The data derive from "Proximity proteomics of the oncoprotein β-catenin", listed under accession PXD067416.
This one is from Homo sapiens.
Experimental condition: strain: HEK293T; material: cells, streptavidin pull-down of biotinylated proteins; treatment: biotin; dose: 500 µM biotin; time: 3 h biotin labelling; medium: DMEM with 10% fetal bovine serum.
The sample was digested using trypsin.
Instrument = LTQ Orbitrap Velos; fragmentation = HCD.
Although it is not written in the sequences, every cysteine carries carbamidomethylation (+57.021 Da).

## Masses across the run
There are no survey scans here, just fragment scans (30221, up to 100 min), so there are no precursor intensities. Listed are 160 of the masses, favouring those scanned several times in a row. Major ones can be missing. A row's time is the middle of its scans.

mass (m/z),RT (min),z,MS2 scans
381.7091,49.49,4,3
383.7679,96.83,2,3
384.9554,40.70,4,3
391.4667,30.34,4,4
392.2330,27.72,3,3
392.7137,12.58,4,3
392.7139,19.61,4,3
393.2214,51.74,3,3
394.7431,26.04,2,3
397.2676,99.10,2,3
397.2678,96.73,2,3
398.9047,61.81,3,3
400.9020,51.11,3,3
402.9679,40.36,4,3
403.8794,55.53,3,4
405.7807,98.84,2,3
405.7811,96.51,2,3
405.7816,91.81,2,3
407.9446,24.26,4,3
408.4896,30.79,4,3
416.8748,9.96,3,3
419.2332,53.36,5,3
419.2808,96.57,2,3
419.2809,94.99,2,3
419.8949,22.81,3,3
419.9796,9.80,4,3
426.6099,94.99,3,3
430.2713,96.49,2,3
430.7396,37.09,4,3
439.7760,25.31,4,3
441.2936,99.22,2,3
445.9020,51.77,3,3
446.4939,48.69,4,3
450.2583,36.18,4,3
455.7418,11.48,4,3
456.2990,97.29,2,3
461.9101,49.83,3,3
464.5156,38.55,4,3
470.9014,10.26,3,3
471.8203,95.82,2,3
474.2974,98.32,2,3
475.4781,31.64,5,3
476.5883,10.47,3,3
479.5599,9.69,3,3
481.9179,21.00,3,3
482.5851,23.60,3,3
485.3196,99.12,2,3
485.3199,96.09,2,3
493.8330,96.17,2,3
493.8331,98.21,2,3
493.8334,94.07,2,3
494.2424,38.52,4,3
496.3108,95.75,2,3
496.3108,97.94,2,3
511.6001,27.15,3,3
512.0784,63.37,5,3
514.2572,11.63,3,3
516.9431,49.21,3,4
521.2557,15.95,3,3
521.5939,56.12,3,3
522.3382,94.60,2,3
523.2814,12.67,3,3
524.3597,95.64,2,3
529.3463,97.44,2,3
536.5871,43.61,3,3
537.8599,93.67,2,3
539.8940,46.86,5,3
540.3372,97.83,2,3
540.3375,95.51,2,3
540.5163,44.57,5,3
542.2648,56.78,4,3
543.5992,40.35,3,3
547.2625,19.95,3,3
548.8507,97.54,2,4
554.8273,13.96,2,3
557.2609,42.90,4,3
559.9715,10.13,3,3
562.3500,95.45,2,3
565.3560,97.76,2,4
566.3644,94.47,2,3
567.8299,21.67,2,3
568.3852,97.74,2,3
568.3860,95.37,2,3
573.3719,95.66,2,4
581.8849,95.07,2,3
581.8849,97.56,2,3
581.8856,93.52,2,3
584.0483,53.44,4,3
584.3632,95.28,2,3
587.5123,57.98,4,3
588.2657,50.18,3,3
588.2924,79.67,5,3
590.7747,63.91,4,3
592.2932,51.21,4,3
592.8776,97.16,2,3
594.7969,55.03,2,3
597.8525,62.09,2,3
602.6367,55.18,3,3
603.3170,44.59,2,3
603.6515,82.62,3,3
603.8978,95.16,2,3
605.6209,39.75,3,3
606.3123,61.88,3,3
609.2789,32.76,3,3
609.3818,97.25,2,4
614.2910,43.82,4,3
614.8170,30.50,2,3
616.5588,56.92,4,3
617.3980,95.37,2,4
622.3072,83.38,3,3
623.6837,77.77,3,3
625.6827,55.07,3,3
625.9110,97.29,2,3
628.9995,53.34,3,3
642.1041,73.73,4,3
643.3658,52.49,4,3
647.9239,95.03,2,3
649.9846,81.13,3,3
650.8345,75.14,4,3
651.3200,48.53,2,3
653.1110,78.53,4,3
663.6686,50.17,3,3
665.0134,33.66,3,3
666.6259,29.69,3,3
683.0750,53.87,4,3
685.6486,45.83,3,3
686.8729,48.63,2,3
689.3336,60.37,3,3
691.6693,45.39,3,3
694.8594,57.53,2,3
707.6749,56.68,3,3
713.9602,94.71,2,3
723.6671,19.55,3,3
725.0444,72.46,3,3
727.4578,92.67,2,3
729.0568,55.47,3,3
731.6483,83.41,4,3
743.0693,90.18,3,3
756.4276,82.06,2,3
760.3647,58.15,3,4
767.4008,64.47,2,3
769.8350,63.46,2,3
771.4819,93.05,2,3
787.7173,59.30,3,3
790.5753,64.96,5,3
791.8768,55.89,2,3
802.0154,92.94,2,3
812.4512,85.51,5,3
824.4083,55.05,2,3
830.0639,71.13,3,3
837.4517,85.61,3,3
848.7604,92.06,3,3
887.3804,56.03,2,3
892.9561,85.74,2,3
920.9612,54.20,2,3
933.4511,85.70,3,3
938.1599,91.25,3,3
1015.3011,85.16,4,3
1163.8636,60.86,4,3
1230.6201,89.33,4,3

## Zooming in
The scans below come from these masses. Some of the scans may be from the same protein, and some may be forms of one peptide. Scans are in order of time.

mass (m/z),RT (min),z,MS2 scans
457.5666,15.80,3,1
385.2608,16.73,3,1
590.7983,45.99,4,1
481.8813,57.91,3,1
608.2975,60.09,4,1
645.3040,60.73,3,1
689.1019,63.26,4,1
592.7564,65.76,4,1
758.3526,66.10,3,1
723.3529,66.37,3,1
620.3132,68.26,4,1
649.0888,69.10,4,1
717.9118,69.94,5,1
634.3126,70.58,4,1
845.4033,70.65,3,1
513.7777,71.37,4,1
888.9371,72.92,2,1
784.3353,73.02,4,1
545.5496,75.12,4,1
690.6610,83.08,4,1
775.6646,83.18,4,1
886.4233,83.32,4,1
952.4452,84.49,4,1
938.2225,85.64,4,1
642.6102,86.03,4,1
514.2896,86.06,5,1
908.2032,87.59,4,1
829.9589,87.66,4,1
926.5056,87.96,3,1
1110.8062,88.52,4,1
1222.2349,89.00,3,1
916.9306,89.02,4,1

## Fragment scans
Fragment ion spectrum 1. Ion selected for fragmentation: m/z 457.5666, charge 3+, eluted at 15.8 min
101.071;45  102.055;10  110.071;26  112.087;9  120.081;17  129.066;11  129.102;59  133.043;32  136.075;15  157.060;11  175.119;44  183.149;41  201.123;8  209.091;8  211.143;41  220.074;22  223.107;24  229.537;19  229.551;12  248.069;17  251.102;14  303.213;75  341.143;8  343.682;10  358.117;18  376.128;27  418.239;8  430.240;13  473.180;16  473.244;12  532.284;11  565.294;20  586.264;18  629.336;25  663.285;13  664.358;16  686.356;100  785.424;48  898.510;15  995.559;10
Best candidate: CSQPLVGPNDKR (99%)
From: Phosphatidylinositol-3-phosphate phosphatase MTMR1 (MTMR1, Q13613)
Fragment matches: 175.119 -> y1+, 303.213 -> y2+, 418.239 -> y3+, 532.284 -> y4+, 629.336 -> y5+, 686.356 -> y6+, 343.682 -> y6++, 785.424 -> y7+, 898.510 -> y8+, 995.559 -> y9+, 248.069 -> b2+, 376.128 -> b3+, 473.180 -> b4+, 586.264 -> b5+, 358.117 -> b3-H2O+, 133.043 -> a1+, 220.074 -> a2+, 183.149 -> int. PL-CO, 211.143 -> int. PL, 101.071 -> imm. Q, 112.087 -> imm. R-NH3

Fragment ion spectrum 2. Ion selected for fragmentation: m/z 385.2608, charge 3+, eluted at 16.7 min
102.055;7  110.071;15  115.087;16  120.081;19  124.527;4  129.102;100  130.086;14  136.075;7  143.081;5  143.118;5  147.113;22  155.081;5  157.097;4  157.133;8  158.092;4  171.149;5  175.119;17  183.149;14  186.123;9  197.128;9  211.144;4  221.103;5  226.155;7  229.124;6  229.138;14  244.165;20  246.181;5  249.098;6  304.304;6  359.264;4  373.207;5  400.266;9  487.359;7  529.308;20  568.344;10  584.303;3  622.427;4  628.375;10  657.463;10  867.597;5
Best candidate: TGKPIAVKLVK (99%)
From: Cold shock domain-containing protein E1 (CSDE1, O75534)
Fragment matches: 147.113 -> y1+, 246.181 -> y2+, 359.264 -> y3+, 487.359 -> y4+, 657.463 -> y6+, 867.597 -> y8+, 568.344 -> b6+, 129.102 -> y1-H2O+, 130.086 -> y1-NH3+

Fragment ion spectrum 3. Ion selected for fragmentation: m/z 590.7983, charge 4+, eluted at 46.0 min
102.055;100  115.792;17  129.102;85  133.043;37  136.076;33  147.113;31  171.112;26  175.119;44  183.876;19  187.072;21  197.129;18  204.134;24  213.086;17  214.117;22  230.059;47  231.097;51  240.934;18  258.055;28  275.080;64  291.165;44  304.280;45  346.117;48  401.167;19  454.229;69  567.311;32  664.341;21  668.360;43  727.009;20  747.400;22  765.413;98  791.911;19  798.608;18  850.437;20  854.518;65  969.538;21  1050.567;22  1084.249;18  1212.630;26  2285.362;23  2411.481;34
Best candidate: VNKTHSVNGITEEADPTIYSGK (90%)
From: Cold shock domain-containing protein E1 (CSDE1, O75534)
Fragment matches: 147.113 -> y1+, 204.134 -> y2+, 291.165 -> y3+, 454.229 -> y4+, 567.311 -> y5+, 668.360 -> y6+, 765.413 -> y7+, 214.117 -> b2+, 1050.567 -> b10+, 129.102 -> y1-H2O+, 747.400 -> y7-H2O+, 102.055 -> imm. E, 136.076 -> imm. Y

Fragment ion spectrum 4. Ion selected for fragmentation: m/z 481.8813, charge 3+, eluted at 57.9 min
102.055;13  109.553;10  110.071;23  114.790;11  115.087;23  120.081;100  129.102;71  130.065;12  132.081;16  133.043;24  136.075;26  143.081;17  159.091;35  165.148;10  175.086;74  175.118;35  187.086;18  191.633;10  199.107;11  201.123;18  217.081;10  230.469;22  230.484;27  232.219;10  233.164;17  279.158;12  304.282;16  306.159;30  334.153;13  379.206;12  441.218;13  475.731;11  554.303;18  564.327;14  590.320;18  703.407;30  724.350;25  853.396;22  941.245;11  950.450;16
Best candidate: FWCPECGKGFR (99%)
From: Zinc finger protein 579 (ZNF579, Q8NAF0)
Fragment matches: 175.118 -> y1+, 379.206 -> y3+, 564.327 -> y5+, 724.350 -> y6+, 853.396 -> y7+, 950.450 -> y8+, 475.731 -> y8++, 334.153 -> b2+, 306.159 -> a2+, 102.055 -> imm. E, 120.081 -> imm. F, 133.043 -> imm. C(cam), 159.091 -> imm. W

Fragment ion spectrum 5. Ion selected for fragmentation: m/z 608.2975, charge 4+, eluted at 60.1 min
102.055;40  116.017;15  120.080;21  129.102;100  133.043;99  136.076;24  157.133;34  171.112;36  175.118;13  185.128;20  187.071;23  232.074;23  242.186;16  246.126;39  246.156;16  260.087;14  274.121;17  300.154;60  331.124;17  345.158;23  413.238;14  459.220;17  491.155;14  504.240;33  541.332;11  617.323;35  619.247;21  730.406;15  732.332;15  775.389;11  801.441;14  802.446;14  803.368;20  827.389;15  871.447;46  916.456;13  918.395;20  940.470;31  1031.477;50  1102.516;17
Best candidate: RRQQQEEDEQETAALLEEAR selected as M+1 (80%); else another sequence or form (20%)
From: Splicing factor YJU2 (YJU2, Q9BW85), if the peptide is right
Fragment matches: 175.118 -> y1+, 246.156 -> y2+, 504.240 -> y4+, 617.323 -> y5+, 730.406 -> y6+, 801.441 -> y7+, 102.055 -> imm. E, 802.446 -> y7+ isotope

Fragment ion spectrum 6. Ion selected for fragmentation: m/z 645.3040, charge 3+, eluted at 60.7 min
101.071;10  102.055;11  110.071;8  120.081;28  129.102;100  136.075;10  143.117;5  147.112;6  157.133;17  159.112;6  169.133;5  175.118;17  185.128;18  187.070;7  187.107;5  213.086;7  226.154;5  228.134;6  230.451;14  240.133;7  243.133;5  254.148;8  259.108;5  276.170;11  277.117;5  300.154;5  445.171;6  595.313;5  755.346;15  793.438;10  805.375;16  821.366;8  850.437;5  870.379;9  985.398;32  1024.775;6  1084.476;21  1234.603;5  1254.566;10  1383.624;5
Best candidate: FKQFEGLVDDCEYKR (90%)
From: Disks large-associated protein 5 (DLGAP5, Q15398)
Fragment matches: 175.118 -> y1+, 595.313 -> y4+, 755.346 -> y5+, 870.379 -> y6+, 985.398 -> y7+, 1084.476 -> y8+, 1254.566 -> y10+, 1383.624 -> y11+, 276.170 -> b2+, 850.437 -> b7+, 821.366 -> y13-NH3++, 300.154 -> int. EGL, 101.071 -> imm. Q, 102.055 -> imm. E, 120.081 -> imm. F, 136.075 -> imm. Y

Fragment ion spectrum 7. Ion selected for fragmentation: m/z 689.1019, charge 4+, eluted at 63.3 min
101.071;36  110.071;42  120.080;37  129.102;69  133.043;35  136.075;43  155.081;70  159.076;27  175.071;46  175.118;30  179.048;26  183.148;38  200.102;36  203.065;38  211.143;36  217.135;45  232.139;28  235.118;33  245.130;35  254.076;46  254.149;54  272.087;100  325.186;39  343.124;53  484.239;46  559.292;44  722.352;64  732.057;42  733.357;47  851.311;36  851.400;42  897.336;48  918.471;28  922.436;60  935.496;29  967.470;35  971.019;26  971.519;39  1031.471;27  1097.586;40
Best candidate: DSSAAQPGVAFSVDNTIKRPNPAPGTR (60%); else another sequence or form (40%)
From: Leucine-rich repeat protein SHOC-2 (SHOC2, Q9UQ13), if the peptide is right
Fragment matches: 175.118 -> y1+, 935.496 -> y17++, 971.019 -> y18++, 1097.586 -> y21++, 732.057 -> y21+++, 203.065 -> b2+, 1031.471 -> b11+, 272.087 -> b3-H2O+, 343.124 -> b4-H2O+, 175.071 -> a2+, 918.471 -> p+++, 254.149 -> int. PGV, 325.186 -> int. PGVA, 101.071 -> imm. Q, 120.080 -> imm. F, 971.519 -> y18++ isotope
Probably mixed in: IGELKSGDACIAEYQQAGR/3 at m/z 689.34, with 232.139 -> y2+, 559.292 -> y5+, 722.352 -> y6+, 851.400 -> y7+, 922.436 -> y8+

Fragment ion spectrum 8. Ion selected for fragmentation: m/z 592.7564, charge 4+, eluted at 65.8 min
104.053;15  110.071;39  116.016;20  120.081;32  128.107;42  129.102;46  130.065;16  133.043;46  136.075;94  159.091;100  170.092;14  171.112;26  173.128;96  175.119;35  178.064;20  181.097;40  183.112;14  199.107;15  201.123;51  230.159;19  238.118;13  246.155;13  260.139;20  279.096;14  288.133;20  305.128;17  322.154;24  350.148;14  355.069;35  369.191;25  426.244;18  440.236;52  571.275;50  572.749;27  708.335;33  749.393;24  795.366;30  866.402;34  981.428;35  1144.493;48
Best candidate: VTWYCCGPTVYDASHMGHAR (99%)
From: Cysteine--tRNA ligase, cytoplasmic (CARS1, P49589)
Fragment matches: 175.119 -> y1+, 246.155 -> y2+, 440.236 -> y4+, 571.275 -> y5+, 708.335 -> y6+, 795.366 -> y7+, 866.402 -> y8+, 981.428 -> y9+, 1144.493 -> y10+, 572.749 -> y10++, 201.123 -> b2+, 183.112 -> b2-H2O+, 369.191 -> b3-H2O+, 173.128 -> a2+, 171.112 -> int. PT-CO, 181.097 -> int. PT-H2O, 199.107 -> int. PT, 260.139 -> int. TW-CO, 279.096 -> int. YD, 288.133 -> int. TW, 322.154 -> int. WY-CO, 350.148 -> int. WY, 104.053 -> imm. M, 110.071 -> imm. H, 133.043 -> imm. C(cam), 136.075 -> imm. Y, 159.091 -> imm. W

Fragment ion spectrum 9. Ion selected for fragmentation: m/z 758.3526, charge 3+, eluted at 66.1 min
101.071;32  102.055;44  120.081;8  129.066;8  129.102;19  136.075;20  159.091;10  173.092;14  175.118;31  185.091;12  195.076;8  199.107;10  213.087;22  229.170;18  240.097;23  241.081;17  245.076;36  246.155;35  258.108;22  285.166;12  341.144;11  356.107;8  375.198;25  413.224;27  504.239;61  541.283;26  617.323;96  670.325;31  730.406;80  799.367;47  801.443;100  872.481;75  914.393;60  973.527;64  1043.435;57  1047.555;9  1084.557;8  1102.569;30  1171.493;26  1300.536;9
Best candidate: RQQQEEDEQETAALLEEAR (90%)
From: Splicing factor YJU2 (YJU2, Q9BW85)
Fragment matches: 175.118 -> y1+, 246.155 -> y2+, 375.198 -> y3+, 504.239 -> y4+, 617.323 -> y5+, 730.406 -> y6+, 801.443 -> y7+, 872.481 -> y8+, 973.527 -> y9+, 1102.569 -> y10+, 285.166 -> b2+, 413.224 -> b3+, 541.283 -> b4+, 670.325 -> b5+, 799.367 -> b6+, 914.393 -> b7+, 1043.435 -> b8+, 1171.493 -> b9+, 1300.536 -> b10+, 1084.557 -> y10-H2O+, 173.092 -> int. TA, 240.097 -> int. QE-H2O, 245.076 -> int. ED, 258.108 -> int. QE, 101.071 -> imm. Q, 102.055 -> imm. E

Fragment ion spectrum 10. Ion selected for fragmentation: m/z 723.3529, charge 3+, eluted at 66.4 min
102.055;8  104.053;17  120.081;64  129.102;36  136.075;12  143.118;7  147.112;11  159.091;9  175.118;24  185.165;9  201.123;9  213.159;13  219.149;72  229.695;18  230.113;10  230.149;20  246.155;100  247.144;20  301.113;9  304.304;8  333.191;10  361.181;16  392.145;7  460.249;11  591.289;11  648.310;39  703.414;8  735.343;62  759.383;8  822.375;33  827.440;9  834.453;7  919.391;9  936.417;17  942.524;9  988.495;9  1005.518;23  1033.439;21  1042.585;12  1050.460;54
Best candidate: FVTKINMNGINNSSGMVDAR (90%)
From: Ubiquitin-conjugating enzyme E2 variant 2 (UBE2V2, Q15819)
Fragment matches: 175.118 -> y1+, 246.155 -> y2+, 361.181 -> y3+, 460.249 -> y4+, 591.289 -> y5+, 648.310 -> y6+, 735.343 -> y7+, 822.375 -> y8+, 936.417 -> y9+, 1050.460 -> y10+, 247.144 -> b2+, 703.414 -> b6+, 834.453 -> b7+, 1005.518 -> b9+, 919.391 -> y9-NH3+, 1033.439 -> y10-NH3+, 988.495 -> b9-NH3+, 219.149 -> a2+, 201.123 -> int. VT, 230.149 -> int. TK, 104.053 -> imm. M, 120.081 -> imm. F

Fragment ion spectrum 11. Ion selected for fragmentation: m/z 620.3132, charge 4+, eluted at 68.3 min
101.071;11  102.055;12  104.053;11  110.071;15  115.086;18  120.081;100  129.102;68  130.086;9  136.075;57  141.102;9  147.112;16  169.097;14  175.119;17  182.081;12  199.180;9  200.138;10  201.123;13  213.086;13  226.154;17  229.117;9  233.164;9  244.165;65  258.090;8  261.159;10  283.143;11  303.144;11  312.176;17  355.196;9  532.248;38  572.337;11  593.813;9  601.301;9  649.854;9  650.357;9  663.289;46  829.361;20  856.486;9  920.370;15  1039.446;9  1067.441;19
Best candidate: YRPDMPCFLLSNQNAVKAEPK (90%)
From: Disks large-associated protein 5 (DLGAP5, Q15398)
Fragment matches: 147.112 -> y1+, 244.165 -> y2+, 572.337 -> y5+, 856.486 -> y8+, 649.854 -> y12++, 532.248 -> b4+, 663.289 -> b5+, 920.370 -> b7+, 1067.441 -> b8+, 129.102 -> y1-H2O+, 130.086 -> y1-NH3+, 226.154 -> y2-H2O+, 355.196 -> y3-H2O+, 303.144 -> b2-NH3+, 1039.446 -> a8+, 200.138 -> int. KA, 201.123 -> int. LS, 213.086 -> int. PD, 233.164 -> int. FL-CO, 258.090 -> int. PC, 261.159 -> int. FL, 101.071 -> imm. Q, 102.055 -> imm. E, 104.053 -> imm. M, 120.081 -> imm. F, 136.075 -> imm. Y, 650.357 -> y12++ isotope

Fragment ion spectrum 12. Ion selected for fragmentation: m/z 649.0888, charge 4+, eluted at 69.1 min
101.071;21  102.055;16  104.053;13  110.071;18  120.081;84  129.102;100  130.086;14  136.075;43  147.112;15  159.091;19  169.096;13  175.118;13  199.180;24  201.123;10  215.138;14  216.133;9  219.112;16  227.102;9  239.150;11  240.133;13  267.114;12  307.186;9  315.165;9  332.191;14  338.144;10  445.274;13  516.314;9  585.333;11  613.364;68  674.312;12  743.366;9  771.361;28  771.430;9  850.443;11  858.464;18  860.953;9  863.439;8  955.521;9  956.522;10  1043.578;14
Best candidate: QKYLSFTPPEKDGFPSGTPALNAK (90%)
From: Serine/threonine-protein kinase PAK 2 (PAK2, Q13177)
Fragment matches: 147.112 -> y1+, 332.191 -> y3+, 445.274 -> y4+, 516.314 -> y5+, 613.364 -> y6+, 307.186 -> y6++, 771.430 -> y8+, 858.464 -> y9+, 955.521 -> y10+, 863.439 -> y17++, 129.102 -> y1-H2O+, 130.086 -> y1-NH3+, 201.123 -> y2-NH3+, 315.165 -> y3-NH3+, 239.150 -> b2-H2O+, 240.133 -> b2-NH3+, 120.081 -> b2-H2O++, 850.443 -> b7-H2O+, 101.071 -> a1+, 169.096 -> int. PA, 227.102 -> int. PE, 674.312 -> int. PEKDGF, 102.055 -> imm. E, 136.075 -> imm. Y, 956.522 -> y10+ isotope

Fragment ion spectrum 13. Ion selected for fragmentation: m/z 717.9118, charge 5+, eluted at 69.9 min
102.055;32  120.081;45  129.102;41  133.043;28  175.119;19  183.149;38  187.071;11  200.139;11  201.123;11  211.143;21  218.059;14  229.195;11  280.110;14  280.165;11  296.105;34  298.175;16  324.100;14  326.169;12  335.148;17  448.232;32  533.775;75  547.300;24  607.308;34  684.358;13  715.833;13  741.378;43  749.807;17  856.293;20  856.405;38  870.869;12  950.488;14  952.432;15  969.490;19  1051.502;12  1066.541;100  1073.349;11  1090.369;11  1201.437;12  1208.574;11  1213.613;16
Best candidate: CYKCEDCGKPLSIEADDNGCFPLDGHVLCR (99%)
From: Zyxin (ZYX, Q15942)
Fragment matches: 175.119 -> y1+, 335.148 -> y2+, 448.232 -> y3+, 547.300 -> y4+, 684.358 -> y5+, 741.378 -> y6+, 856.405 -> y7+, 969.490 -> y8+, 1066.541 -> y9+, 533.775 -> y9++, 1213.613 -> y10+, 607.308 -> y10++, 715.833 -> y12++, 324.100 -> b2+, 856.293 -> b6+, 1073.349 -> b8+, 1201.437 -> b9+, 749.807 -> b12++, 870.869 -> b14++, 133.043 -> a1+, 296.105 -> a2+, 183.149 -> int. PL-CO, 187.071 -> int. AD, 201.123 -> int. LS, 211.143 -> int. PL, 218.059 -> int. CG, 280.165 -> int. PLS-H2O, 298.175 -> int. PLS, 326.169 -> int. PLD, 102.055 -> imm. E, 120.081 -> imm. F

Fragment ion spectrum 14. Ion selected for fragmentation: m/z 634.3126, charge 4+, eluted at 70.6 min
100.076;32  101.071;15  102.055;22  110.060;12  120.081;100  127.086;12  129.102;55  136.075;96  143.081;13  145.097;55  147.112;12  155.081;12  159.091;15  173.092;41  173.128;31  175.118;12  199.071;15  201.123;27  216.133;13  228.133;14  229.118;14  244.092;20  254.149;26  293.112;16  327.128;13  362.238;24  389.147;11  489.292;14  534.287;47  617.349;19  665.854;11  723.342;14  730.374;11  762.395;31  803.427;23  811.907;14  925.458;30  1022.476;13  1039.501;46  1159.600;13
Best candidate: ATVECVKDQFGFINYEVGDSKK (90%)
From: Cold shock domain-containing protein E1 (CSDE1, O75534)
Fragment matches: 147.112 -> y1+, 362.238 -> y3+, 534.287 -> y5+, 762.395 -> y7+, 925.458 -> y8+, 1039.501 -> y9+, 173.092 -> b2+, 129.102 -> y1-H2O+, 1022.476 -> y9-NH3+, 155.081 -> b2-H2O+, 254.149 -> b3-H2O+, 145.097 -> a2+, 173.128 -> int. TV-CO, 201.123 -> int. TV, 216.133 -> int. SK, 228.133 -> int. IN, 229.118 -> int. VE, 244.092 -> int. DQ, 293.112 -> int. YE, 389.147 -> int. VEC, 101.071 -> imm. Q, 102.055 -> imm. E, 120.081 -> imm. F, 136.075 -> imm. Y

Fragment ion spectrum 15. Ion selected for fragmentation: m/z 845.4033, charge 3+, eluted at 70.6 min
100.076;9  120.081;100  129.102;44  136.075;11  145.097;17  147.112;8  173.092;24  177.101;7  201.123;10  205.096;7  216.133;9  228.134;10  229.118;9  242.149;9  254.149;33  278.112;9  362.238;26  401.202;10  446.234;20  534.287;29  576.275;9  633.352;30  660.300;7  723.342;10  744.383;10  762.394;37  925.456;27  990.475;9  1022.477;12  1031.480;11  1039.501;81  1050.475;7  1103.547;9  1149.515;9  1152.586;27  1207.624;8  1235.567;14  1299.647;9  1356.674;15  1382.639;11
Same neutral mass as scan 14, in a different charge state and at about the same time. Shared peaks include that scan's b2+, y1+, y3+, y5+, y7+, y8+ and y9+.
Best candidate: ATVECVKDQFGFINYEVGDSKK (90%)
From: Cold shock domain-containing protein E1 (CSDE1, O75534)
Fragment matches: 147.112 -> y1+, 362.238 -> y3+, 534.287 -> y5+, 633.352 -> y6+, 762.394 -> y7+, 925.456 -> y8+, 1039.501 -> y9+, 1152.586 -> y10+, 1299.647 -> y11+, 1356.674 -> y12+, 173.092 -> b2+, 401.202 -> b4+, 660.300 -> b6+, 1031.480 -> b9+, 1235.567 -> b11+, 1382.639 -> b12+, 129.102 -> y1-H2O+, 744.383 -> y7-H2O+, 1022.477 -> y9-NH3+, 254.149 -> b3-H2O+, 145.097 -> a2+, 177.101 -> int. FG-CO, 201.123 -> int. TV, 205.096 -> int. FG, 216.133 -> int. SK, 228.134 -> int. IN, 229.118 -> int. VE, 278.112 -> int. NY, 120.081 -> imm. F, 136.075 -> imm. Y

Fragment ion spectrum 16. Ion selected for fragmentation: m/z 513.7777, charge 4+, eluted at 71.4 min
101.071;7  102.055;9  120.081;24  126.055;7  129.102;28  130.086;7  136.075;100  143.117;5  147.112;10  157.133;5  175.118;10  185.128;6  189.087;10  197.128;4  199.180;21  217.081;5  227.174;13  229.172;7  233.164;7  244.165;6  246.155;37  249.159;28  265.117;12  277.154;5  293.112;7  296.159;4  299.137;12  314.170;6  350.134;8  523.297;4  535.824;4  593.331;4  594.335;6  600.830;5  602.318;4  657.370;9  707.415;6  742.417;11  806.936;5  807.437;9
Best candidate: LYYEGLQDKLAQIRDAR (99%)
From: Hepatocyte growth factor-regulated tyrosine kinase substrate (HGS, O14964)
Fragment matches: 175.118 -> y1+, 246.155 -> y2+, 535.824 -> y9++, 593.331 -> y10++, 657.370 -> y11++, 742.417 -> y13++, 806.936 -> y14++, 277.154 -> b2+, 249.159 -> a2+, 157.133 -> int. LA-CO, 185.128 -> int. LA, 265.117 -> int. YE-CO, 293.112 -> int. YE, 350.134 -> int. YEG, 101.071 -> imm. Q, 102.055 -> imm. E, 136.075 -> imm. Y, 807.437 -> y14++ isotope

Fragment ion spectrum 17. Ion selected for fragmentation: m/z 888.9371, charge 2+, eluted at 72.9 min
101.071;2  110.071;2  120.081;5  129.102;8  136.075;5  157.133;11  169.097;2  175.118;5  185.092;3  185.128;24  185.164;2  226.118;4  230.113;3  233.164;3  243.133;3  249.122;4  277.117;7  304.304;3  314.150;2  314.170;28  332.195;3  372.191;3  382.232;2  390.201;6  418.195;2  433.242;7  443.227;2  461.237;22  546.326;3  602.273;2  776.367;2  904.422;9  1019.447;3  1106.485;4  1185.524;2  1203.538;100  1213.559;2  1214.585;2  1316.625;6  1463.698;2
Best candidate: ALEFIPSDQQNEMVR (99%)
From: Pumilio homolog 1 (PUM1, Q14671)
Fragment matches: 175.118 -> y1+, 776.367 -> y6+, 904.422 -> y7+, 1019.447 -> y8+, 1106.485 -> y9+, 1203.538 -> y10+, 602.273 -> y10++, 1316.625 -> y11+, 1463.698 -> y12+, 185.128 -> b2+, 314.170 -> b3+, 461.237 -> b4+, 1185.524 -> y10-H2O+, 443.227 -> b4-H2O+, 157.133 -> a2+, 433.242 -> a4+, 185.092 -> int. PS, 243.133 -> int. LE, 249.122 -> int. EF-CO, 277.117 -> int. EF, 372.191 -> int. LEF-H2O, 390.201 -> int. LEF, 101.071 -> imm. Q, 120.081 -> imm. F

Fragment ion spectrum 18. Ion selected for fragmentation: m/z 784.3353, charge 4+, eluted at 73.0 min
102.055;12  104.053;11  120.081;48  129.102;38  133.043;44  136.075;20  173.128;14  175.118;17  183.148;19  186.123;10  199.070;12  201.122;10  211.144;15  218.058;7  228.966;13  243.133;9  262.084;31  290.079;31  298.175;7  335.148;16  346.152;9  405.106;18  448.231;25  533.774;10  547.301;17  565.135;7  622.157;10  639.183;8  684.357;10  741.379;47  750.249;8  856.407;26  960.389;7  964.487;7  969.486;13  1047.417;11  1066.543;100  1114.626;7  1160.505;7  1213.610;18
Against scan 13, the neutral mass is about 451.21 Da lighter. The peaks in common include that scan's y4+, y5+, y6+, y7+, y8+, y9+, y9++ and y10+.
Best candidate: CEDCGKPLSIEADDNGCFPLDGHVLCR (90%)
From: Zyxin (ZYX, Q15942)
Fragment matches: 175.118 -> y1+, 335.148 -> y2+, 448.231 -> y3+, 547.301 -> y4+, 684.357 -> y5+, 741.379 -> y6+, 856.407 -> y7+, 969.486 -> y8+, 1066.543 -> y9+, 533.774 -> y9++, 1213.610 -> y10+, 290.079 -> b2+, 405.106 -> b3+, 565.135 -> b4+, 622.157 -> b5+, 750.249 -> b6+, 960.389 -> b8+, 1047.417 -> b9+, 1160.505 -> b10+, 133.043 -> a1+, 262.084 -> a2+, 173.128 -> int. LS-CO, 183.148 -> int. PL-CO, 186.123 -> int. GK, 201.122 -> int. LS, 211.144 -> int. PL, 218.058 -> int. CG, 243.133 -> int. IE, 298.175 -> int. PLS, 346.152 -> int. CGK, 102.055 -> imm. E, 120.081 -> imm. F

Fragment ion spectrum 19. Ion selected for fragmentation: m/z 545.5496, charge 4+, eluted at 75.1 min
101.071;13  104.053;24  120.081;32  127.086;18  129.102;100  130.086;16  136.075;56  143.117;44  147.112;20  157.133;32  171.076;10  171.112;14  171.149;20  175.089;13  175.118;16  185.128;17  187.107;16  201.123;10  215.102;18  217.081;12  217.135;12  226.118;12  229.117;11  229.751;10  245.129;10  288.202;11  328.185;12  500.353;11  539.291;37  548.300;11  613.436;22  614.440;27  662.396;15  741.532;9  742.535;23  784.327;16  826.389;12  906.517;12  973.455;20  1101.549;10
Best candidate: KNPQAVLDVLKFYDSNTVK (90%)
From: Serine/threonine-protein kinase PAK 2 (PAK2, Q13177)
Fragment matches: 147.112 -> y1+, 548.300 -> y5+, 826.389 -> y7+, 973.455 -> y8+, 1101.549 -> y9+, 539.291 -> b5+, 129.102 -> y1-H2O+, 130.086 -> y1-NH3+, 226.118 -> b2-NH3+, 328.185 -> int. VLD, 101.071 -> imm. Q, 120.081 -> imm. F, 136.075 -> imm. Y

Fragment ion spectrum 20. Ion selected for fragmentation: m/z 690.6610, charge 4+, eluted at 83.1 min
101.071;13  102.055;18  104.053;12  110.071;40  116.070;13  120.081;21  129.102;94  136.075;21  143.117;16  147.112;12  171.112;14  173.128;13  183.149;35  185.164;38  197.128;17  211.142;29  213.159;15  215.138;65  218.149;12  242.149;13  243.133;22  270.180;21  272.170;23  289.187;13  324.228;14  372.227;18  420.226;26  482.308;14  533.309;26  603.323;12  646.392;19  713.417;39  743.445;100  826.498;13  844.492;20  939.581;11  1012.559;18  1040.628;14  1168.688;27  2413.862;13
Best candidate: ELLQHPFLKLAKPLSSLTPLIMAAK (90%)
From: Serine/threonine-protein kinase PAK 2 (PAK2, Q13177)
Fragment matches: 147.112 -> y1+, 218.149 -> y2+, 289.187 -> y3+, 420.226 -> y4+, 533.309 -> y5+, 646.392 -> y6+, 743.445 -> y7+, 372.227 -> y7++, 844.492 -> y8+, 243.133 -> b2+, 129.102 -> y1-H2O+, 603.323 -> b5-H2O+, 102.055 -> a1+, 215.138 -> a2+, 183.149 -> int. PL-CO, 211.142 -> int. PL, 242.149 -> int. LQ, 324.228 -> int. PLI, 101.071 -> imm. Q, 104.053 -> imm. M, 110.071 -> imm. H, 120.081 -> imm. F

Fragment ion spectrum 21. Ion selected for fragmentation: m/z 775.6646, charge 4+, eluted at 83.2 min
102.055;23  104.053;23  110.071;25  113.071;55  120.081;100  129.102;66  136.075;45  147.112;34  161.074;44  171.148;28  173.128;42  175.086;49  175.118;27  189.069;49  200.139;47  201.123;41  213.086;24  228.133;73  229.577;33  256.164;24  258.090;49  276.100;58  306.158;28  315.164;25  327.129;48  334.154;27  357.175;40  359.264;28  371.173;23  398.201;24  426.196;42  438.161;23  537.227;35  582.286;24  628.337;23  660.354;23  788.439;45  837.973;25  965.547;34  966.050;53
Best candidate: GMSLNLEPDNVGVVVFGNDKLIKEGDIVK (90%)
From: ATP synthase F(1) complex subunit alpha, mitochondrial (ATP5F1A, P25705)
Fragment matches: 147.112 -> y1+, 359.264 -> y3+, 660.354 -> y6+, 837.973 -> y15++, 965.547 -> y18++, 189.069 -> b2+, 276.100 -> b3+, 129.102 -> y1-H2O+, 258.090 -> b3-H2O+, 371.173 -> b4-H2O+, 161.074 -> a2+, 256.164 -> int. VGV, 315.164 -> int. SLN, 327.129 -> int. PDN, 357.175 -> int. NLE, 426.196 -> int. PDNV, 582.286 -> int. PDNVGV, 102.055 -> imm. E, 104.053 -> imm. M, 120.081 -> imm. F, 966.050 -> y18++ isotope

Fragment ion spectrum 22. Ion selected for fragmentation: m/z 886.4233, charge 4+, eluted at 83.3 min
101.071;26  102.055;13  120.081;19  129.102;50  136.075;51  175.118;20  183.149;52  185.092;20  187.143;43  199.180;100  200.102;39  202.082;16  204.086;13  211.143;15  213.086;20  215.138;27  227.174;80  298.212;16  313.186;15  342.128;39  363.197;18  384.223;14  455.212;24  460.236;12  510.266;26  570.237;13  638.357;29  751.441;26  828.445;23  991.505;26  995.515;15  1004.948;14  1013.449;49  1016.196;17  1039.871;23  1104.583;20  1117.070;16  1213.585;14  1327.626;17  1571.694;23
Best candidate: unidentified

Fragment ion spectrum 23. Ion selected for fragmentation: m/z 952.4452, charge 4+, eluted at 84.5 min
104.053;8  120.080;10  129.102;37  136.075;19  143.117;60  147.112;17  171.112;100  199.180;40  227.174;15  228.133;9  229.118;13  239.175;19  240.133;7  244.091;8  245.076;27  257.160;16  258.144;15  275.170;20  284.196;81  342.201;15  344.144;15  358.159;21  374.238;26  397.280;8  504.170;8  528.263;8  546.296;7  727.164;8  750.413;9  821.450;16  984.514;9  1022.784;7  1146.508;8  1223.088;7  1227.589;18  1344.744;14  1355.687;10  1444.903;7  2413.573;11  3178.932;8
Best candidate: AVLIDEVCTMNDGPHSALYTMMKDQYANYVVQK selected as M+2 (70%); else AVLIDEVCTMN(deam)DGPHSALYTMMKDQYANYVVQK selected as M+1 (20%)
From: Pumilio homolog 1 (PUM1, Q14671)
Fragment matches for the first candidate: 147.112 -> y1+, 275.170 -> y2+, 374.238 -> y3+, 750.413 -> y6+, 821.450 -> y7+, 984.514 -> y8+, 1227.589 -> y10+, 1355.687 -> y11+, 171.112 -> b2+, 284.196 -> b3+, 397.280 -> b4+, 129.102 -> y1-H2O+, 257.160 -> y2-H2O+, 258.144 -> y2-NH3+, 143.117 -> a2+, 199.180 -> int. LI-CO, 227.174 -> int. LI, 228.133 -> int. VQ, 229.118 -> int. ID, 244.091 -> int. DQ, 245.076 -> int. DE, 342.201 -> int. LID, 344.144 -> int. DEV, 358.159 -> int. IDE, 104.053 -> imm. M, 136.075 -> imm. Y

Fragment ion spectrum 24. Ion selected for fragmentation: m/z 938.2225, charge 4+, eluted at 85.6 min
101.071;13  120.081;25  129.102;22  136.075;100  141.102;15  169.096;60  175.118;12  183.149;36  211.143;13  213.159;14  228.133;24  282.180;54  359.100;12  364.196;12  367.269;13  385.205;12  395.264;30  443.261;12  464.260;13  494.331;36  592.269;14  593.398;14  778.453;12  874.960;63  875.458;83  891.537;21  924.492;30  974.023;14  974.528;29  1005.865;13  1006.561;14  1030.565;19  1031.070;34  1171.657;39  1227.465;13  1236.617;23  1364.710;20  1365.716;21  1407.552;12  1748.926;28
Best candidate: INSNYEFCDTYPAIIVVPTSVKDDDLSKVAAFR selected as M+2 (90%)
From: Phosphatidylinositol-3-phosphate phosphatase MTMR1 (MTMR1, Q13613)
Fragment matches: 175.118 -> y1+, 464.260 -> y4+, 778.453 -> y7+, 891.537 -> y8+, 1006.561 -> y9+, 1236.617 -> y11+, 1364.710 -> y12+, 874.960 -> y16++, 924.492 -> y17++, 974.023 -> y18++, 1030.565 -> y19++, 228.133 -> b2+, 592.269 -> b5+, 1407.552 -> b11+, 1227.465 -> b10-NH3+, 141.102 -> int. PA-CO, 169.096 -> int. PA, 213.159 -> int. IV, 282.180 -> int. PAI, 385.205 -> int. VPTS, 395.264 -> int. PAII, 494.331 -> int. PAIIV, 593.398 -> int. PAIIVV, 120.081 -> imm. F, 136.075 -> imm. Y, 875.458 -> y16++ isotope, 974.528 -> y18++ isotope, 1031.070 -> y19++ isotope, 1365.716 -> y12+ isotope

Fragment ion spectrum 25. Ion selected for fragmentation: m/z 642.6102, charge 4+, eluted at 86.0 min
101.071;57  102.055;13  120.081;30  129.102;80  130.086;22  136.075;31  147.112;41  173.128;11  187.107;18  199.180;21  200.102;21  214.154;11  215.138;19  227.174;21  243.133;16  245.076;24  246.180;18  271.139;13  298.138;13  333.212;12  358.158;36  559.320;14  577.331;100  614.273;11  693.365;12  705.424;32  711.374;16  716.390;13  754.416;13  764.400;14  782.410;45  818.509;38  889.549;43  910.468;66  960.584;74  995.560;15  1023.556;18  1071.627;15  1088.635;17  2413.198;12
Best candidate: EKRPEAAQLLEDVQAALKPFSVK (99%)
From: Cysteine--tRNA ligase, cytoplasmic (CARS1, P49589)
Fragment matches: 147.112 -> y1+, 246.180 -> y2+, 333.212 -> y3+, 577.331 -> y5+, 705.424 -> y6+, 818.509 -> y7+, 889.549 -> y8+, 960.584 -> y9+, 1088.635 -> y10+, 716.390 -> y13++, 711.374 -> b6+, 782.410 -> b7+, 910.468 -> b8+, 1023.556 -> b9+, 129.102 -> y1-H2O+, 130.086 -> y1-NH3+, 559.320 -> y5-H2O+, 1071.627 -> y10-NH3+, 693.365 -> b6-H2O+, 764.400 -> b7-H2O+, 102.055 -> a1+, 754.416 -> a7+, 995.560 -> a9+, 187.107 -> int. SV, 199.180 -> int. LL-CO, 200.102 -> int. AQ, 215.138 -> int. LE-CO, 227.174 -> int. LL, 243.133 -> int. LE, 245.076 -> int. ED, 271.139 -> int. AAQ, 298.138 -> int. PEA, 358.158 -> int. LED, 101.071 -> imm. Q, 120.081 -> imm. F

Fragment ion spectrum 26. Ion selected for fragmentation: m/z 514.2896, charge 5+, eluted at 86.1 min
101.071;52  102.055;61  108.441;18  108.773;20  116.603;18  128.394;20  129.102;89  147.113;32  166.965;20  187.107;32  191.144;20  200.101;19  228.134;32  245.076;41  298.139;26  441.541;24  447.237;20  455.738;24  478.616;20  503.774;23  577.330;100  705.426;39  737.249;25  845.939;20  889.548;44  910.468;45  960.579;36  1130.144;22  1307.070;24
Same neutral mass as scan 25, in a different charge state and at about the same time. Shared peaks include that scan's b8+, y1+, y5+, y6+, y8+ and y9+.
Best candidate: EKRPEAAQLLEDVQAALKPFSVK (90%)
From: Cysteine--tRNA ligase, cytoplasmic (CARS1, P49589)
Fragment matches: 147.113 -> y1+, 577.330 -> y5+, 705.426 -> y6+, 889.548 -> y8+, 960.579 -> y9+, 910.468 -> b8+, 455.738 -> b8++, 129.102 -> y1-H2O+, 102.055 -> a1+, 187.107 -> int. SV, 200.101 -> int. AQ, 228.134 -> int. VQ, 245.076 -> int. ED, 298.139 -> int. PEA, 101.071 -> imm. Q

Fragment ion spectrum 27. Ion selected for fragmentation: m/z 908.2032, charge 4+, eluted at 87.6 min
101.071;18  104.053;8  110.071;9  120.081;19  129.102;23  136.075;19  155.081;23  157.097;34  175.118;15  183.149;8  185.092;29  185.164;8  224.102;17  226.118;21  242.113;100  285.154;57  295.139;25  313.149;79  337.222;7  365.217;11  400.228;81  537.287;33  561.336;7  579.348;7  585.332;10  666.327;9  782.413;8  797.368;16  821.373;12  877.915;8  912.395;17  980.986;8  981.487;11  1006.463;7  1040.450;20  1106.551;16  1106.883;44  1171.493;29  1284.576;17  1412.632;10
Best candidate: SPGAPGPLTLKEVEELEQLTQQLMQDMEHPQR (99%)
From: Zyxin (ZYX, Q15942)
Fragment matches: 175.118 -> y1+, 400.228 -> y3+, 537.287 -> y4+, 666.327 -> y5+, 797.368 -> y6+, 912.395 -> y7+, 1040.450 -> y8+, 1171.493 -> y9+, 1284.576 -> y10+, 1412.632 -> y11+, 821.373 -> y13++, 877.915 -> y14++, 1006.463 -> y16++, 1106.551 -> y28+++, 185.092 -> b2+, 242.113 -> b3+, 313.149 -> b4+, 224.102 -> b3-H2O+, 295.139 -> b4-H2O+, 157.097 -> a2+, 285.154 -> a4+, 155.081 -> int. PG, 226.118 -> int. PQ, 365.217 -> int. PGPL, 579.348 -> int. PGPLTL, 101.071 -> imm. Q, 104.053 -> imm. M, 110.071 -> imm. H, 1106.883 -> y28+++ isotope

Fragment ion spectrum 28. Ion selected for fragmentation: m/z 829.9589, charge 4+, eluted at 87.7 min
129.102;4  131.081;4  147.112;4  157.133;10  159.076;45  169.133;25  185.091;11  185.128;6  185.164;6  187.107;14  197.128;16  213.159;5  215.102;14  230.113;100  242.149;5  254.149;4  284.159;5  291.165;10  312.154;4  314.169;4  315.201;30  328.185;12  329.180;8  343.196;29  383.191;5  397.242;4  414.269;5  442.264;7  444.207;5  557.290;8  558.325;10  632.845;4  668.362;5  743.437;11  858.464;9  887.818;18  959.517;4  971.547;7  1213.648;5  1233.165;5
Best candidate: TGAIVDVPVGEELLGRVVDALGNAIDGKGPIGSK (90%)
From: ATP synthase F(1) complex subunit alpha, mitochondrial (ATP5F1A, P25705)
Fragment matches: 147.112 -> y1+, 291.165 -> y3+, 558.325 -> y6+, 743.437 -> y8+, 858.464 -> y9+, 971.547 -> y10+, 1213.648 -> y13+, 1233.165 -> y25++, 887.818 -> y27+++, 159.076 -> b2+, 230.113 -> b3+, 343.196 -> b4+, 442.264 -> b5+, 557.290 -> b6+, 129.102 -> y1-H2O+, 242.149 -> y5-H2O++, 131.081 -> a2+, 315.201 -> a4+, 414.269 -> a5+, 157.133 -> int. AI-CO, 169.133 -> int. VP-CO, 185.128 -> int. AI, 185.164 -> int. IV-CO, 187.107 -> int. VD-CO, 197.128 -> int. VP, 213.159 -> int. IV, 215.102 -> int. VD, 254.149 -> int. PVG, 312.154 -> int. DVP, 314.169 -> int. VDV, 328.185 -> int. IVD, 383.191 -> int. PVGE

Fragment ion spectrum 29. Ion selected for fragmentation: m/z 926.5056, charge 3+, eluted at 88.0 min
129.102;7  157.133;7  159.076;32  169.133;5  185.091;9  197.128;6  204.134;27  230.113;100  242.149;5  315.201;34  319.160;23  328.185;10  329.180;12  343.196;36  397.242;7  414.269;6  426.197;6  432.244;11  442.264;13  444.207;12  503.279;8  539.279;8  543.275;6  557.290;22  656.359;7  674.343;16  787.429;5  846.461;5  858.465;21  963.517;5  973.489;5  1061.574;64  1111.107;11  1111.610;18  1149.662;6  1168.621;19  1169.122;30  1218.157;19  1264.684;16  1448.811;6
Compared with scan 28, this peptide measures about 539.31 Da lighter. Shared peaks include scan 28's b2+, b3+, b4+, b5+ and b6+. Moved by the same mass, divided by the ion's charge: that scan's y9+ to 319.160 (y3+ here), y10+ to 432.244 (y4+ here), y13+ to 674.343 (y7+ here), y25++ to 963.517 (y19++ here).
Best candidate: TGAIVDVPVGEELLGRVVDALGNAIDGK (99%)
From: ATP synthase F(1) complex subunit alpha, mitochondrial (ATP5F1A, P25705)
Fragment matches: 204.134 -> y2+, 319.160 -> y3+, 432.244 -> y4+, 503.279 -> y5+, 674.343 -> y7+, 787.429 -> y8+, 858.465 -> y9+, 973.489 -> y10+, 963.517 -> y19++, 1061.574 -> y21++, 1111.107 -> y22++, 1168.621 -> y23++, 1218.157 -> y24++, 159.076 -> b2+, 230.113 -> b3+, 343.196 -> b4+, 442.264 -> b5+, 557.290 -> b6+, 656.359 -> b7+, 129.102 -> y1-H2O+, 539.279 -> b6-H2O+, 315.201 -> a4+, 414.269 -> a5+, 169.133 -> int. VP-CO, 197.128 -> int. VP, 242.149 -> int. GAI, 328.185 -> int. IVD, 1111.610 -> y22++ isotope, 1169.122 -> y23++ isotope

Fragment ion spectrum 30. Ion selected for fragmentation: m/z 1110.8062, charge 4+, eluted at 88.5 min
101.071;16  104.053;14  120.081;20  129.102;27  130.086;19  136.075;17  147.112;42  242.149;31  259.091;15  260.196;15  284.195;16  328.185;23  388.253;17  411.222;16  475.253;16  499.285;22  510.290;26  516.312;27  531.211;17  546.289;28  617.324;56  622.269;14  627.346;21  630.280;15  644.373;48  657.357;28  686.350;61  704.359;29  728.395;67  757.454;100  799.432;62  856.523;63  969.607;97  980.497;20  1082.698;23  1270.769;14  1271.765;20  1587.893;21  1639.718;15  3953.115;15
Best candidate: YSEELKSSQDELNDFIIQLDEEVEGMQSTILVLQQQLK (90%)
From: Pre-mRNA-splicing regulator WTAP (WTAP, Q15007)
Fragment matches: 147.112 -> y1+, 260.196 -> y2+, 388.253 -> y3+, 516.312 -> y4+, 644.373 -> y5+, 757.454 -> y6+, 856.523 -> y7+, 969.607 -> y8+, 1082.698 -> y9+, 1270.769 -> y11+, 622.269 -> b5+, 129.102 -> y1-H2O+, 130.086 -> y1-NH3+, 499.285 -> y4-NH3+, 627.346 -> y5-NH3+, 242.149 -> int. IQ, 259.091 -> int. EE, 101.071 -> imm. Q, 104.053 -> imm. M, 120.081 -> imm. F, 136.075 -> imm. Y, 1271.765 -> y11+ isotope

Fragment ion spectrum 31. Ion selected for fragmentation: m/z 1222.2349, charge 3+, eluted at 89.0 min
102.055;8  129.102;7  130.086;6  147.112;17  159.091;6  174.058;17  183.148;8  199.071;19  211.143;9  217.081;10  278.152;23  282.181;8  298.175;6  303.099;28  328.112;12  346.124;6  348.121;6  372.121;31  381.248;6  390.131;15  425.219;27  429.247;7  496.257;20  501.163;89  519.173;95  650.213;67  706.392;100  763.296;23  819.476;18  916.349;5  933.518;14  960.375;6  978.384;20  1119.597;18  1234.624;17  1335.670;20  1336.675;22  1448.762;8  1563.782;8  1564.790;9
Best candidate: (ac)-MESEMLQSPLLGLGEEDEADLTDWNLPLAFMK (99%)
From: Regulatory-associated protein of mTOR (RPTOR, Q8N122)
Fragment matches: 147.112 -> y1+, 278.152 -> y2+, 425.219 -> y3+, 496.257 -> y4+, 706.392 -> y6+, 819.476 -> y7+, 933.518 -> y8+, 1119.597 -> y9+, 1234.624 -> y10+, 1335.670 -> y11+, 1448.762 -> y12+, 1563.782 -> y13+, 174.058 -> b1+, 303.099 -> b2+, 390.131 -> b3+, 519.173 -> b4+, 650.213 -> b5+, 763.296 -> b6+, 978.384 -> b8+, 129.102 -> y1-H2O+, 130.086 -> y1-NH3+, 372.121 -> b3-H2O+, 501.163 -> b4-H2O+, 960.375 -> b8-H2O+, 183.148 -> int. PL-CO, 199.071 -> int. ES-H2O, 211.143 -> int. PL, 217.081 -> int. ES, 282.181 -> int. PLA, 298.175 -> int. SPL, 328.112 -> int. ESE-H2O, 346.124 -> int. ESE, 348.121 -> int. SEM, 381.248 -> int. PLLG, 429.247 -> int. PLAF, 102.055 -> imm. E, 159.091 -> imm. W, 1336.675 -> y11+ isotope, 1564.790 -> y13+ isotope

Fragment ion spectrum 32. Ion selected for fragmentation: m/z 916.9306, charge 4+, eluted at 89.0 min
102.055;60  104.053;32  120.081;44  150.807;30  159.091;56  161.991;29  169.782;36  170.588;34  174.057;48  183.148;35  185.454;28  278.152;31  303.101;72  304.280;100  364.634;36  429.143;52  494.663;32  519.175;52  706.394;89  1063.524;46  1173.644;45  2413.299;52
Same neutral mass as scan 31, at another charge and at about the same time. Recurring here: that scan's b1+, b2+, b4+, y2+ and y6+.
Best candidate: (ac)-MESEMLQSPLLGLGEEDEADLTDWNLPLAFMK (60%); else another sequence or form (40%)
From: Regulatory-associated protein of mTOR (RPTOR, Q8N122), if the peptide is right
Fragment matches: 278.152 -> y2+, 706.394 -> y6+, 174.057 -> b1+, 303.101 -> b2+, 519.175 -> b4+, 102.055 -> imm. E, 104.053 -> imm. M, 120.081 -> imm. F, 159.091 -> imm. W

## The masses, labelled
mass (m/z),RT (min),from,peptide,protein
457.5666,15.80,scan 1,CSQPLVGPNDKR,MTMR1
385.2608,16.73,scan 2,TGKPIAVKLVK,CSDE1
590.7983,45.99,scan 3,VNKTHSVNGITEEADPTIYSGK,CSDE1
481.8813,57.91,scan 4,FWCPECGKGFR,ZNF579
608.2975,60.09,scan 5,RRQQQEEDEQETAALLEEAR selected as M+1 (uncertain),"YJU2, if the peptide is right"
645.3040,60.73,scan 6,FKQFEGLVDDCEYKR,DLGAP5
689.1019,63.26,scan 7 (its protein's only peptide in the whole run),DSSAAQPGVAFSVDNTIKRPNPAPGTR (uncertain),"SHOC2, if the peptide is right (rests on one peptide)"
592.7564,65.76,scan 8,VTWYCCGPTVYDASHMGHAR,CARS1
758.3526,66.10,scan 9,RQQQEEDEQETAALLEEAR,YJU2
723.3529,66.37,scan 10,FVTKINMNGINNSSGMVDAR,UBE2V2
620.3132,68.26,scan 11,YRPDMPCFLLSNQNAVKAEPK,DLGAP5
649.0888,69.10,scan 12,QKYLSFTPPEKDGFPSGTPALNAK,PAK2
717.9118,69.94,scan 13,CYKCEDCGKPLSIEADDNGCFPLDGHVLCR,ZYX
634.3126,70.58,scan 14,ATVECVKDQFGFINYEVGDSKK,CSDE1
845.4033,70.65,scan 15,ATVECVKDQFGFINYEVGDSKK,CSDE1
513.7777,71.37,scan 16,LYYEGLQDKLAQIRDAR,HGS
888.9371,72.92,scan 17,ALEFIPSDQQNEMVR,PUM1
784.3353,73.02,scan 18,CEDCGKPLSIEADDNGCFPLDGHVLCR,ZYX
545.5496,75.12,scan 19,KNPQAVLDVLKFYDSNTVK,PAK2
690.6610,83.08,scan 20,ELLQHPFLKLAKPLSSLTPLIMAAK,PAK2
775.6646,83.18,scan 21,GMSLNLEPDNVGVVVFGNDKLIKEGDIVK,ATP5F1A
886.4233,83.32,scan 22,unknown,-
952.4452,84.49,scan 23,AVLIDEVCTMNDGPHSALYTMMKDQYANYVVQK selected as M+2 (uncertain),PUM1
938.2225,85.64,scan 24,INSNYEFCDTYPAIIVVPTSVKDDDLSKVAAFR selected as M+2,MTMR1
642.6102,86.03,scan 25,EKRPEAAQLLEDVQAALKPFSVK,CARS1
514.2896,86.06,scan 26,EKRPEAAQLLEDVQAALKPFSVK,CARS1
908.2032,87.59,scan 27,SPGAPGPLTLKEVEELEQLTQQLMQDMEHPQR,ZYX
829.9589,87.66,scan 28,TGAIVDVPVGEELLGRVVDALGNAIDGKGPIGSK,ATP5F1A
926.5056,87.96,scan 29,TGAIVDVPVGEELLGRVVDALGNAIDGK,ATP5F1A
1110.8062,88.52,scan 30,YSEELKSSQDELNDFIIQLDEEVEGMQSTILVLQQQLK,WTAP
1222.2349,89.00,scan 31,(ac)-MESEMLQSPLLGLGEEDEADLTDWNLPLAFMK,RPTOR
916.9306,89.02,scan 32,(ac)-MESEMLQSPLLGLGEEDEADLTDWNLPLAFMK (uncertain),"RPTOR, if the peptide is right"

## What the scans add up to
- Scans 1 and 24: 2 peptides of Phosphatidylinositol-3-phosphate phosphatase MTMR1 (MTMR1, Q13613). These scans cover residues 251-283 and 305-316 of its 665 residues.
- Scans 2, 3, 14 and 15: 3 peptides of Cold shock domain-containing protein E1 (CSDE1, O75534). These scans cover residues 79-89, 579-600 and 676-697 of its 798 residues.
- Scans 6 and 11: 2 peptides of Disks large-associated protein 5 (DLGAP5, Q15398). These scans cover residues 123-143 and 482-496 of its 846 residues.
- Scans 8, 25 and 26: 2 peptides of Cysteine--tRNA ligase, cytoplasmic (CARS1, P49589). These scans cover residues 50-69 and 117-139 of its 748 residues.
- Scans 12, 19 and 20: 3 peptides of Serine/threonine-protein kinase PAK 2 (PAK2, Q13177). These scans cover residues 118-160 and 493-517 of its 524 residues.
- Scans 13, 18 and 27: 3 peptides of Zyxin (ZYX, Q15942). These scans cover residues 344-375 and 534-563 of its 572 residues.
- Scans 17 and 23: 2 peptides of Pumilio homolog 1 (PUM1, Q14671). These scans cover residues 941-955 and 1095-1127 of its 1186 residues.
- Scans 21, 28 and 29: 3 peptides of ATP synthase F(1) complex subunit alpha, mitochondrial (ATP5F1A, P25705). These scans cover residues 104-132 and 134-167 of its 553 residues.